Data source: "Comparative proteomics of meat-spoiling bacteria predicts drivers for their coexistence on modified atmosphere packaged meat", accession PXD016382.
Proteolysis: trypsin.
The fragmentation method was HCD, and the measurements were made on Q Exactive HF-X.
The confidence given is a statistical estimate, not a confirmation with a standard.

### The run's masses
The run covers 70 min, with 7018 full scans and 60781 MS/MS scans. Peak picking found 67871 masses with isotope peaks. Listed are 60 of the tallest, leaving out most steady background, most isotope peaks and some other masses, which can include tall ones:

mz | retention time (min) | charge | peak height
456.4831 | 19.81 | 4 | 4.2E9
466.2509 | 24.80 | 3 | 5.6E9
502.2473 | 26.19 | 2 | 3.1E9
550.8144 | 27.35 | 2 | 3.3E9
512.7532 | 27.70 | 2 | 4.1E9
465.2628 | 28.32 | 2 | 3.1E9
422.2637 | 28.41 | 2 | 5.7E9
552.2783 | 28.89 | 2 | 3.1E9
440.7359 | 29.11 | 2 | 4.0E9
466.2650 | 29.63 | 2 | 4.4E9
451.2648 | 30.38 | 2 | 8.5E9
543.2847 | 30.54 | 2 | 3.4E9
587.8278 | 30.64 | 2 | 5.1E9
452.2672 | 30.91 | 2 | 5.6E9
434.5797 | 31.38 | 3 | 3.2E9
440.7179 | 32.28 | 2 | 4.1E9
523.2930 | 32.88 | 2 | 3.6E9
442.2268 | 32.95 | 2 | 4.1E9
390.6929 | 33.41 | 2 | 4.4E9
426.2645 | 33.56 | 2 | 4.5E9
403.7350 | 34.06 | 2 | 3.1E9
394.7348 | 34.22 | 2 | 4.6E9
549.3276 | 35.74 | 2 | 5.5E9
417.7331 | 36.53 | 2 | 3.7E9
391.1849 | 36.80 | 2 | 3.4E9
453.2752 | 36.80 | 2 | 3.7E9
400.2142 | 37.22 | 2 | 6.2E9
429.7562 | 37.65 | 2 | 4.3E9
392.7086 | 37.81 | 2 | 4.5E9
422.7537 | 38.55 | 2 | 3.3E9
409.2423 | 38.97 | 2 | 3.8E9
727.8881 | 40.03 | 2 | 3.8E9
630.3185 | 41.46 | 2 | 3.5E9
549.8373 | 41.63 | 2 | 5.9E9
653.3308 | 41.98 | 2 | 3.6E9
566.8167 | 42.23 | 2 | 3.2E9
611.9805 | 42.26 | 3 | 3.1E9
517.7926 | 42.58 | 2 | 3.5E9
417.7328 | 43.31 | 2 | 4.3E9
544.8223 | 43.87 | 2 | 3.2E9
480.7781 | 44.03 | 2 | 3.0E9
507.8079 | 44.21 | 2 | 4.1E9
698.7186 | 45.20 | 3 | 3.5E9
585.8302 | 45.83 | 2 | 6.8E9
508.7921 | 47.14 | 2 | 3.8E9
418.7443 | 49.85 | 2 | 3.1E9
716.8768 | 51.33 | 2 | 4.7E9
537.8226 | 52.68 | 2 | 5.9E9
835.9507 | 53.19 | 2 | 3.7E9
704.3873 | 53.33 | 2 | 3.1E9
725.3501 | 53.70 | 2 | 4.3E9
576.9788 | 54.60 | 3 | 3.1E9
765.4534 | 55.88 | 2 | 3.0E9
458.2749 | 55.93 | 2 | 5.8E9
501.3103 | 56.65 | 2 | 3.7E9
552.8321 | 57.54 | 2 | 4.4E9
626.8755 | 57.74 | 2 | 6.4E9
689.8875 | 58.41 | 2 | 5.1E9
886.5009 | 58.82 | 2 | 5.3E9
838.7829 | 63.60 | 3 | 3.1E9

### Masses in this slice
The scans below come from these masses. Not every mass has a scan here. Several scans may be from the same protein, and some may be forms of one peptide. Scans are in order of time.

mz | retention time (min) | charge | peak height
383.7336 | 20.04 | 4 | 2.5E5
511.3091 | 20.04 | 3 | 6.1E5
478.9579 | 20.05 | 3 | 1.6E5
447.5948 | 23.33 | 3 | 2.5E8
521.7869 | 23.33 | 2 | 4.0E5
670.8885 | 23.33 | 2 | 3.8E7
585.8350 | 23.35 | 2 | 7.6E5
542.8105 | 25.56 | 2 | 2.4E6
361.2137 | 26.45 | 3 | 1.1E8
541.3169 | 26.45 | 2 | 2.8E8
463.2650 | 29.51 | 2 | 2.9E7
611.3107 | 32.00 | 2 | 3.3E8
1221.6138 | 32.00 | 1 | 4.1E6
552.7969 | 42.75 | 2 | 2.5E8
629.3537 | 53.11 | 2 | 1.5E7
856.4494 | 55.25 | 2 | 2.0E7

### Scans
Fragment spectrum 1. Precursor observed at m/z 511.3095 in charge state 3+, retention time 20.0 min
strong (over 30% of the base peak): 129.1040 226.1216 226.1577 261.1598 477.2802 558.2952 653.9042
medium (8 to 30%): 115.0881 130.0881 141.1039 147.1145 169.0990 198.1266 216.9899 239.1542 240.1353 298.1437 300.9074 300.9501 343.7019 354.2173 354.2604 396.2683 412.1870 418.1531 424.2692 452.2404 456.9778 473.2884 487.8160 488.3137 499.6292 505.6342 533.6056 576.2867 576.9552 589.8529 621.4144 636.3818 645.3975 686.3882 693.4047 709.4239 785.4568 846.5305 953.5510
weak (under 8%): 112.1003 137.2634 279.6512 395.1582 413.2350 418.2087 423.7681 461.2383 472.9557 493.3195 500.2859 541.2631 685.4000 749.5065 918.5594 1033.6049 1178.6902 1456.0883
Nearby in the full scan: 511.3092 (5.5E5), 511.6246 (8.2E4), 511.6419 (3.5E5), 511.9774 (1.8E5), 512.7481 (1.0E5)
Putative IDs:
* PQKPKPAVKPAENK - 99%
Ions assigned: y1-H2O = 129.1040 | y1-NH3 = 130.0881 | y1 = 147.1145 | b3-NH3²⁺ = 169.0990 | a2 = 198.1266 | b2 = 226.1216 | int KP = 226.1577 | y2 = 261.1598 | y5²⁺ = 279.6512 | int PAE = 298.1437 | y6²⁺ = 343.7019 | b3 = 354.2173 | int PAEN = 412.1870 | b8²⁺ = 423.7681 | y4 = 461.2383 | y9²⁺ = 477.2802 | b9²⁺ = 487.8160 | int PKPAV = 493.3195 | precursor-NH3³⁺ = 505.6342 | y5-NH3 = 541.2631 | y5 = 558.2952 | y11²⁺ = 589.8529 | int PKPAVK = 621.4144 | b12²⁺ = 636.3818 | y12-NH3²⁺ = 645.3975 | y12²⁺ = 653.9042 | y6 = 686.3882 | b13²⁺ = 693.4047 | y13-NH3²⁺ = 709.4239 | y7 = 785.4568 | b8 = 846.5305 | y9 = 953.5510 | y11 = 1178.6902

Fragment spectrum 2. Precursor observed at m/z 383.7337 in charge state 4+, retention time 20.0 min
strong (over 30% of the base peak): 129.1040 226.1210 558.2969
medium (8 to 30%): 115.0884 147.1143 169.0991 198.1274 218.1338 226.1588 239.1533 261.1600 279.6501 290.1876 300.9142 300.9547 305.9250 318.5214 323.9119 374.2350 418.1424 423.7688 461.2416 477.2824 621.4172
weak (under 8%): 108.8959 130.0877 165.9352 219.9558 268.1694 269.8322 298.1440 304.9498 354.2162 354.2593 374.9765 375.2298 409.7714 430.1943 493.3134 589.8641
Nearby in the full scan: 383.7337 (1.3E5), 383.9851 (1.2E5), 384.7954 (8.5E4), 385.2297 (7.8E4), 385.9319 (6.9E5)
Same neutral mass as scan 1, in a different charge state and at about the same time. The peaks in common include that scan's b8²⁺, y1, y2, y4, y5, y5²⁺, y9²⁺ and y11²⁺.
Putative IDs:
* PQKPKPAVKPAENK - 99%
Ions assigned: y1-H2O = 129.1040 | y1-NH3 = 130.0877 | y1 = 147.1143 | b3-NH3²⁺ = 169.0991 | a2 = 198.1274 | b2 = 226.1210 | int KP = 226.1588 | y2 = 261.1600 | int PAV = 268.1694 | y5²⁺ = 279.6501 | b5²⁺ = 290.1876 | int PAE = 298.1440 | y9³⁺ = 318.5214 | b3 = 354.2162 | b7²⁺ = 374.2350 | b8²⁺ = 423.7688 | y4 = 461.2416 | y9²⁺ = 477.2824 | y5 = 558.2969 | y11²⁺ = 589.8641 | int PKPAVK = 621.4172

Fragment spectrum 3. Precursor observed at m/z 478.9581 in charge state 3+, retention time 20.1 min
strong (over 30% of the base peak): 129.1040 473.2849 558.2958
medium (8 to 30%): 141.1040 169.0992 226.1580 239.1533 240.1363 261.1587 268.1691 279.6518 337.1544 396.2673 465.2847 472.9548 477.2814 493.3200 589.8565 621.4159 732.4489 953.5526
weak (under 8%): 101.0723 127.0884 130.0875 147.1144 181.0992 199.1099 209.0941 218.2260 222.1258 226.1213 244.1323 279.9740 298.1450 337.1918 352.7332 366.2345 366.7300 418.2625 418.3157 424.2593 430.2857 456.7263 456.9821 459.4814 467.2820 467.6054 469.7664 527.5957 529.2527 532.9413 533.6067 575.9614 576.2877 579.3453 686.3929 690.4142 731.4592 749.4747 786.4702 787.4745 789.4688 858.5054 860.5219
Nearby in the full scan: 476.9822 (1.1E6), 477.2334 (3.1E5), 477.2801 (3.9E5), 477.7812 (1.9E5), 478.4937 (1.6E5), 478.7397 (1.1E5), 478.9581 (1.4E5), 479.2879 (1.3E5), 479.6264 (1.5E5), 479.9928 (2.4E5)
Against scan 2, this peptide measures about 97.05 Da lighter. The two peak together, so the shorter may have broken off the longer in the ion source. The peaks in common include that scan's y1, y2, y5, y5²⁺, y9²⁺ and y11²⁺.
Putative IDs:
* QKPKPAVKPAENK - 99%
Ions assigned: a1 = 101.0723 | y1-H2O = 129.1040 | y1-NH3 = 130.0875 | y1 = 147.1144 | b3-NH3²⁺ = 169.0992 | int KP = 226.1580 | b2-H2O = 239.1533 | b2-NH3 = 240.1363 | y2-NH3 = 244.1323 | y2 = 261.1587 | int PAV = 268.1691 | y5²⁺ = 279.6518 | int PAE = 298.1450 | b3-NH3 = 337.1918 | b7-H2O²⁺ = 366.2345 | b7-NH3²⁺ = 366.7300 | int KPAV = 396.2673 | b8-H2O²⁺ = 430.2857 | b4-NH3 = 465.2847 | precursor-H2O³⁺ = 472.9548 | precursor-NH3³⁺ = 473.2849 | y9²⁺ = 477.2814 | int PKPAV = 493.3200 | y5 = 558.2958 | b11-NH3²⁺ = 579.3453 | y11²⁺ = 589.8565 | int PKPAVK = 621.4159 | y6 = 686.3929 | b7-H2O = 731.4592 | b7-NH3 = 732.4489 | b7 = 749.4747 | y9 = 953.5526

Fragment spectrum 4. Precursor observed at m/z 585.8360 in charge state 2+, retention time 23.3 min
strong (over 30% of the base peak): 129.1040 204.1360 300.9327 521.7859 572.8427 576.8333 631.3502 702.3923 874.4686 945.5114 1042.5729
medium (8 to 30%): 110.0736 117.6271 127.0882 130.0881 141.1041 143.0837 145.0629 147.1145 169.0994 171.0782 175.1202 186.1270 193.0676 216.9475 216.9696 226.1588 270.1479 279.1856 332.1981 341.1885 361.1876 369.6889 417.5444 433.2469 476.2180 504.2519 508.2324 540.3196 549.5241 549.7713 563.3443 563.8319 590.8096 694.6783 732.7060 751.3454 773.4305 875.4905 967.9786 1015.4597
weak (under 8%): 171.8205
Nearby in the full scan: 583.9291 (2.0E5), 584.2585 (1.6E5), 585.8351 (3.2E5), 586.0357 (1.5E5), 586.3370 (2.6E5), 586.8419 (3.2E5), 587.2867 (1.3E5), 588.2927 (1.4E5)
Putative IDs:
* KPATAAPTTGAGK - 99%
Ions assigned: y1-H2O = 129.1040 | y1-NH3 = 130.0881 | int PA-CO = 141.1041 | int AA = 143.0837 | y1 = 147.1145 | int PA = 169.0994 | y2-H2O = 186.1270 | y2 = 204.1360 | b2 = 226.1588 | int PAT = 270.1479 | b3-H2O = 279.1856 | y4 = 332.1981 | int PATA = 341.1885 | y5 = 433.2469 | y12²⁺ = 521.7859 | b6 = 540.3196 | precursor-H2O²⁺ = 576.8333 | y7 = 631.3502 | y8 = 702.3923 | y9 = 773.4305 | y10 = 874.4686 | y11 = 945.5114 | y12 = 1042.5729

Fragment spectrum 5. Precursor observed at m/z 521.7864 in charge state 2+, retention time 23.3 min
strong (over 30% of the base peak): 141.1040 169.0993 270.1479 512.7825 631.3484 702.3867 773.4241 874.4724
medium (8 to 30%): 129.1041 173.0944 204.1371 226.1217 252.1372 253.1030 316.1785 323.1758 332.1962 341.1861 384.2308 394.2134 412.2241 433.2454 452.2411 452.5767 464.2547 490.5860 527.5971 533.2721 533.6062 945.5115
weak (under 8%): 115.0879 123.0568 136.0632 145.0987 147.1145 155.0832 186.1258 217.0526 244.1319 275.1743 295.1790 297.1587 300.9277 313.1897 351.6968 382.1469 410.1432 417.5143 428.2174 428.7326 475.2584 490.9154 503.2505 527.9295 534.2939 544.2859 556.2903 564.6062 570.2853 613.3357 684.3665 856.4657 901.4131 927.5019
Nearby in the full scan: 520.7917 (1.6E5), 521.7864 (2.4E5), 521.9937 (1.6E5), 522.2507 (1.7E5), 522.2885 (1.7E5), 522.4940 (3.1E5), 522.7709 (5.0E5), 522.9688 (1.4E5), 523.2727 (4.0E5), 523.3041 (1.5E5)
Compared with scan 4, this peptide measures about 128.10 Da lighter. The peaks in common include that scan's y2, y4, y5, y7, y8, y9, y10 and y11. Moved by the same mass: scan 4's b6 to 412.2241 (b5 here).
Putative IDs:
* PATAAPTTGAGK - 99%
Ions assigned: y1-H2O = 129.1041 | a2 = 141.1040 | int AT-CO = 145.0987 | y1 = 147.1145 | int AT-H2O = 155.0832 | b2 = 169.0993 | int AT = 173.0944 | y2-H2O = 186.1258 | y2 = 204.1371 | int ATA-H2O = 226.1217 | int ATA = 244.1319 | b3-H2O = 252.1372 | b3 = 270.1479 | y3 = 275.1743 | a4 = 313.1897 | y7²⁺ = 316.1785 | b4-H2O = 323.1758 | y4 = 332.1962 | b4 = 341.1861 | y8²⁺ = 351.6968 | a5 = 384.2308 | b5-H2O = 394.2134 | b5 = 412.2241 | int PTTGA = 428.2174 | y10-H2O²⁺ = 428.7326 | y5 = 433.2454 | y11-H2O²⁺ = 464.2547 | precursor-H2O²⁺ = 512.7825 | y6 = 534.2939 | y7-H2O = 613.3357 | y7 = 631.3484 | y8 = 702.3867 | y9 = 773.4241 | y10-H2O = 856.4657 | y10 = 874.4724 | y11-H2O = 927.5019 | y11 = 945.5115

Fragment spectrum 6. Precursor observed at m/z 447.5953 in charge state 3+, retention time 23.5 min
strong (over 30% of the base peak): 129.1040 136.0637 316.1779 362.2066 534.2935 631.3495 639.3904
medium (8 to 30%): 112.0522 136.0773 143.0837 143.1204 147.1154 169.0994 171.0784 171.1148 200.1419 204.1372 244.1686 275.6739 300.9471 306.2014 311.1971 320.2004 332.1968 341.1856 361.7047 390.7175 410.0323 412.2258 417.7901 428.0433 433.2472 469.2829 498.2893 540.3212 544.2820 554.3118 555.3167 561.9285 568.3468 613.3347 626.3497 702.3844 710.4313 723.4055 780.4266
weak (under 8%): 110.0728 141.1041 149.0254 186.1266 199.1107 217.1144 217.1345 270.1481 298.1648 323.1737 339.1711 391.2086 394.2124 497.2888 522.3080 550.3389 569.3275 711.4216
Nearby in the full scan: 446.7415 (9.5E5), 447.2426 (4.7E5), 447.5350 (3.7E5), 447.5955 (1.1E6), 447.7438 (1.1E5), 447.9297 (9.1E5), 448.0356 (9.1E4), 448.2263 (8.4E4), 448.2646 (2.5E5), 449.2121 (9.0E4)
Compared with scan 4, the neutral mass is about 170.11 Da heavier. The two peak together, so the shorter may have broken off the longer in the ion source. The peaks in common include that scan's y1, y2, y4, y5, y7 and y8. Moved by the same mass: scan 4's b6 to 710.4313 (b8 here).
Putative IDs:
* VAKPATAAPTTGAGK - 99%
Ions assigned: y1-H2O = 129.1040 | b3-H2O²⁺ = 141.1041 | int AA = 143.0837 | a2 = 143.1204 | y1 = 147.1154 | int PA = 169.0994 | b2 = 171.1148 | y2-H2O = 186.1266 | int PT = 199.1107 | int AK = 200.1419 | y2 = 204.1372 | int PAT = 270.1481 | b6-H2O²⁺ = 275.6739 | b7-H2O²⁺ = 311.1971 | y7²⁺ = 316.1779 | b7²⁺ = 320.2004 | y4 = 332.1968 | int PATA = 341.1856 | int PATAA = 412.2258 | y5 = 433.2472 | y6 = 534.2935 | b6-H2O = 550.3389 | b6 = 568.3468 | b13²⁺ = 569.3275 | y7-H2O = 613.3347 | y7 = 631.3495 | b7 = 639.3904 | y8 = 702.3844 | b8 = 710.4313

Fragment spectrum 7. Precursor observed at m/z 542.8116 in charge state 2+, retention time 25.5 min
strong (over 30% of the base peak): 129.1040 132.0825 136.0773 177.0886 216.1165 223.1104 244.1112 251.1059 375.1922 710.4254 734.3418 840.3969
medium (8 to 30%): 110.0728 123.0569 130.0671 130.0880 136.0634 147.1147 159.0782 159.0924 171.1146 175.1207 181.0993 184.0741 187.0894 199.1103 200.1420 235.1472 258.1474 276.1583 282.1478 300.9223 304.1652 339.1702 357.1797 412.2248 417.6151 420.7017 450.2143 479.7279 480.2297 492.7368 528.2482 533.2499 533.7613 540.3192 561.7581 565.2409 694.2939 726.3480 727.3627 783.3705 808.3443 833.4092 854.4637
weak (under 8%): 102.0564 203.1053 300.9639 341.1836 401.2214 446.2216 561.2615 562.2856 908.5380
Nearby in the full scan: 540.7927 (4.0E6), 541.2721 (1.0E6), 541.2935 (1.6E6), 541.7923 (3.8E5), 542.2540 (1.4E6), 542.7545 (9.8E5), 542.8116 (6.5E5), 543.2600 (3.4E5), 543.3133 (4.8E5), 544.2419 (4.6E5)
Against scan 6, the neutral mass is about 256.16 Da lighter. Shared peaks include scan 6's b2 and b8. Moved by the same mass: that scan's y5 to 177.0886 (y2 here), y7 to 375.1922 (y4 here), y8 to 446.2216 (y5 here).
Putative IDs:
* VAKPATAAPTTG - 70%
Ions assigned: y2-H2O = 159.0782 | b2 = 171.1146 | y2 = 177.0886 | y4-H2O = 357.1797 | y4 = 375.1922 | y5 = 446.2216 | b8 = 710.4254 | b10 = 908.5380

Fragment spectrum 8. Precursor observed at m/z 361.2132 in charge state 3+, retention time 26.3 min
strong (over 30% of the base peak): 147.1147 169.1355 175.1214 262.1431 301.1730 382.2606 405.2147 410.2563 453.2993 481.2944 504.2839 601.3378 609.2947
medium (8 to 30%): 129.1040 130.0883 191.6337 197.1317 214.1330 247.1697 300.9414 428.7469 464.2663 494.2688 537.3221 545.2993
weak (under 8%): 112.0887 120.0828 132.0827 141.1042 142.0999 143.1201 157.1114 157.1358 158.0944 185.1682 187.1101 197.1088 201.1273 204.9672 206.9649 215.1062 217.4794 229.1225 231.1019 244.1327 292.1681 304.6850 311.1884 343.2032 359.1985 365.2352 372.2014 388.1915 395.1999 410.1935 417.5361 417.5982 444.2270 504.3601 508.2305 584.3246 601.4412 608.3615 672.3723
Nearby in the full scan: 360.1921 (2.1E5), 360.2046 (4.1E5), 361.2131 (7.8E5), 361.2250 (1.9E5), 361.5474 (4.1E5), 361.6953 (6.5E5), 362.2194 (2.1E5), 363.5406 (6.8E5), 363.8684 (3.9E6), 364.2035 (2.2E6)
Putative IDs:
* RGPVAPVTER - 99%
Ions assigned: immonium R-NH3 = 112.0887 | y1-H2O = 157.1114 | y1-NH3 = 158.0944 | int PV-CO = 169.1355 | y1 = 175.1214 | b2-NH3 = 197.1088 | int PV = 197.1317 | int VT = 201.1273 | b2 = 214.1330 | int TE = 231.1019 | y4-NH3²⁺ = 244.1327 | y5-H2O²⁺ = 292.1681 | y5²⁺ = 301.1730 | b3 = 311.1884 | a4 = 382.2606 | y3-NH3 = 388.1915 | y3 = 405.2147 | b4 = 410.2563 | a5 = 453.2993 | b5-NH3 = 464.2663 | b5 = 481.2944 | y4 = 504.2839 | y5 = 601.3378 | y6 = 672.3723

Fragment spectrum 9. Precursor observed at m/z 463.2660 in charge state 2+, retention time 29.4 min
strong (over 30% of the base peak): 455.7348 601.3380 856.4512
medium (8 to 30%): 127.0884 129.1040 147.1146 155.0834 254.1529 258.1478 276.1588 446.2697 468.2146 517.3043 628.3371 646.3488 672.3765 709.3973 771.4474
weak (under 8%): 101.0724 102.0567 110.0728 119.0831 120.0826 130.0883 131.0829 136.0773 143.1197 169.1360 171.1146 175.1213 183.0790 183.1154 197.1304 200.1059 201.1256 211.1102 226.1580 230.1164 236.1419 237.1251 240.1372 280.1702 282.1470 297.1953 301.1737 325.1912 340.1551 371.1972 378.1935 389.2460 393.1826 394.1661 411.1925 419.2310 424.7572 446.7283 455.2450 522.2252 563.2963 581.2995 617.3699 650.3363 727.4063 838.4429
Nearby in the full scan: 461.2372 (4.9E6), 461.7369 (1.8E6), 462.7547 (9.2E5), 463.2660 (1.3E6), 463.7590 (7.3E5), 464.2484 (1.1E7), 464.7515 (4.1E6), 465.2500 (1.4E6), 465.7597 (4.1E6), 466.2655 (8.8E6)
Against scan 8, this peptide measures about 156.10 Da lighter. Recurring here: that scan's y1, y5, y5²⁺ and y6. Moved by the same mass: scan 8's b3 to 155.0834 (b2 here), b4 to 254.1529 (b3 here), b5 to 325.1912 (b4 here).
Putative IDs:
* GPVAPVTER - 98%
Ions assigned: immonium E = 102.0567 | a2 = 127.0884 | b2 = 155.0834 | y1 = 175.1213 | a3 = 226.1580 | b3-H2O = 236.1419 | b3 = 254.1529 | a4 = 297.1953 | y5²⁺ = 301.1737 | b4 = 325.1912 | y5 = 601.3380 | y6 = 672.3765 | y7 = 771.4474

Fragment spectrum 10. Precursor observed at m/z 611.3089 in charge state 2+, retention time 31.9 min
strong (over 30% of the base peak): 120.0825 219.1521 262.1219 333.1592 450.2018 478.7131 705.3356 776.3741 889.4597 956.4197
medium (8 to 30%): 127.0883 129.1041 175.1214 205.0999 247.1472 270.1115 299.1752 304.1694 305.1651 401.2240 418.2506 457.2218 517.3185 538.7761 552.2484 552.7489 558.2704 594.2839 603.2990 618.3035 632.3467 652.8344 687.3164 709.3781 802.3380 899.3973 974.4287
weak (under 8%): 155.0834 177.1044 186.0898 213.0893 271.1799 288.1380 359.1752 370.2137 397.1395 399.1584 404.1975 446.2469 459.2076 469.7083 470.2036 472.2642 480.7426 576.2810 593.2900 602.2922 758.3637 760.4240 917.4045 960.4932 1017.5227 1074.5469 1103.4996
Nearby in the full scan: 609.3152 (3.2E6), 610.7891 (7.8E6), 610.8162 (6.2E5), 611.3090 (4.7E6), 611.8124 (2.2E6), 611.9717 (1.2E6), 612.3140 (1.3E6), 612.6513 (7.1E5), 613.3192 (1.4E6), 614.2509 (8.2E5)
Putative IDs:
* FGGALASGNNSAR - 99%
Ions assigned: immonium F = 120.0825 | y1 = 175.1214 | a2 = 177.1044 | int GGA = 186.0898 | b2 = 205.0999 | b3 = 262.1219 | int GGAL = 299.1752 | a4 = 305.1651 | b4 = 333.1592 | a5 = 418.2506 | b5 = 446.2469 | y6 = 618.3035 | y7 = 705.3356 | y8-H2O = 758.3637 | y8 = 776.3741 | y9 = 889.4597 | y10 = 960.4932 | y11 = 1017.5227 | y12 = 1074.5469

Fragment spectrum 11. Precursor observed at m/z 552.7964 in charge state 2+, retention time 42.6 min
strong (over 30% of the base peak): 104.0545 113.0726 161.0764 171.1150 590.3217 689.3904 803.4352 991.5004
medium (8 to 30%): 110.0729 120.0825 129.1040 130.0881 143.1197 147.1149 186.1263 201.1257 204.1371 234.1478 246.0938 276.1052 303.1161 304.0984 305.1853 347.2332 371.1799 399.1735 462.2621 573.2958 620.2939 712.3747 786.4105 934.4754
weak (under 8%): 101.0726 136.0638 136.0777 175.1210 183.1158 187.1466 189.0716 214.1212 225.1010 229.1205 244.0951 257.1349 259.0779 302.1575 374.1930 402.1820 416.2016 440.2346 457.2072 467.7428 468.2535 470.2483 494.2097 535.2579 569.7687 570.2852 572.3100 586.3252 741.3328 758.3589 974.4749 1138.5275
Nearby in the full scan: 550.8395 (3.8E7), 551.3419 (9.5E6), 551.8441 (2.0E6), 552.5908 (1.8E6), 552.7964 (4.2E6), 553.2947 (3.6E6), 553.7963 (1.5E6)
Putative IDs:
* IGMNVQDLSK - 99%
Ions assigned: immonium Q = 101.0726 | immonium M = 104.0545 | y1-H2O = 129.1040 | y1-NH3 = 130.0881 | a2 = 143.1197 | y1 = 147.1149 | int GM-CO = 161.0764 | b2 = 171.1150 | int LS-H2O = 183.1158 | int NV-CO = 186.1263 | int GM = 189.0716 | int LS = 201.1257 | int NV = 214.1212 | int DL = 229.1205 | y2 = 234.1478 | int QD = 244.0951 | int MN = 246.0938 | b3 = 302.1575 | int GMN = 303.1161 | y3 = 347.2332 | b4-NH3 = 399.1735 | b4 = 416.2016 | int NVQD = 457.2072 | y4 = 462.2621 | y8²⁺ = 467.7428 | y5-H2O = 572.3100 | y5-NH3 = 573.2958 | y5 = 590.3217 | y6 = 689.3904 | b7-NH3 = 741.3328 | b7 = 758.3589 | y7-NH3 = 786.4105 | y7 = 803.4352 | y8 = 934.4754 | y9-NH3 = 974.4749 | y9 = 991.5004

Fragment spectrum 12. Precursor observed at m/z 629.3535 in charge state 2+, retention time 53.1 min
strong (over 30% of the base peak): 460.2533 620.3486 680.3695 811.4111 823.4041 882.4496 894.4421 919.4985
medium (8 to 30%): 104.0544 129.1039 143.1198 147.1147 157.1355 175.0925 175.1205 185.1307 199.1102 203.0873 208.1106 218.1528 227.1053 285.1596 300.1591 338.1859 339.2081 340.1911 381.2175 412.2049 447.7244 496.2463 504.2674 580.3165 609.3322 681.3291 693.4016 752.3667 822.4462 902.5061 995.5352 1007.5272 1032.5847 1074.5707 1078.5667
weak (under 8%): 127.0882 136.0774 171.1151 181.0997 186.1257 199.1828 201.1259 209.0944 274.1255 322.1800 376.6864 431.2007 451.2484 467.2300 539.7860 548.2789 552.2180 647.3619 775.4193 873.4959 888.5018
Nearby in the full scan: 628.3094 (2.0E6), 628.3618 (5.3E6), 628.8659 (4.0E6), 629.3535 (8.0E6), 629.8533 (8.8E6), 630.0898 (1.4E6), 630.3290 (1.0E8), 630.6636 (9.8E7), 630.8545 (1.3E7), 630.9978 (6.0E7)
Putative IDs:
* QPLPEILEYR - 99%
Ions assigned: immonium Y = 136.0774 | y1 = 175.1205 | b2-H2O = 208.1106 | b2-NH3 = 209.0944 | b3-NH3 = 322.1800 | y2 = 338.1859 | b3 = 339.2081 | int LPE = 340.1911 | y7-H2O²⁺ = 451.2484 | y7²⁺ = 460.2533 | y3 = 467.2300 | b5-NH3 = 548.2789 | y4 = 580.3165 | precursor-H2O²⁺ = 620.3486 | y5 = 693.4016 | y6 = 822.4462 | b8-H2O = 902.5061 | y7 = 919.4985 | y8 = 1032.5847
Likely also present: KPNPEDAAALAMAIDYAK, 3+, precursor 630.33. Ions: y1 = 147.1147 | y2 = 218.1528 | y3 = 381.2175 | y4 = 496.2463 | y5 = 609.3322 | y6 = 680.3695 | b6 = 681.3291 | b7 = 752.3667 | y7 = 811.4111 | b8 = 823.4041 | y8 = 882.4496 | b9 = 894.4421 | y9 = 995.5352 | b10 = 1007.5272 | b11 = 1078.5667

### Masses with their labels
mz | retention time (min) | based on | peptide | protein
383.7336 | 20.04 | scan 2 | PQKPKPAVKPAENK | infB
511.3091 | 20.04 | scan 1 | PQKPKPAVKPAENK | infB
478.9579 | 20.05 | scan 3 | QKPKPAVKPAENK | infB
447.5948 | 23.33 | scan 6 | VAKPATAAPTTGAGK | infB
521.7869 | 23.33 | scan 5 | PATAAPTTGAGK | infB
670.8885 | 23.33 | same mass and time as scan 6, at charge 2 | VAKPATAAPTTGAGK | infB
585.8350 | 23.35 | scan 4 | KPATAAPTTGAGK | infB
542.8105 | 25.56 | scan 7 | VAKPATAAPTTG (uncertain) | infB, if the peptide is right
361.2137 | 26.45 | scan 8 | RGPVAPVTER | infB
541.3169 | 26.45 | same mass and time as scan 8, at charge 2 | RGPVAPVTER | infB
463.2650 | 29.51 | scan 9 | GPVAPVTER | infB
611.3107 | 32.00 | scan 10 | FGGALASGNNSAR | infB
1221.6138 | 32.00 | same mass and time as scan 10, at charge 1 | FGGALASGNNSAR | infB
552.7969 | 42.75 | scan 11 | IGMNVQDLSK | infB
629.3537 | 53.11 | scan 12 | QPLPEILEYR | infB
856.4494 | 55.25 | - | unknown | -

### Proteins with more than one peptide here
- Scans 1, 2, 3, 4, 5, 6, 8, 9, 10, 11 and 12: 10 peptides of Translation initiation factor IF-2 (infB, A0AB35FX10). These scans cover residues 156-169, 175-202, 237-246 and 249-268 of its 836 residues. Scan 7 may belong here too.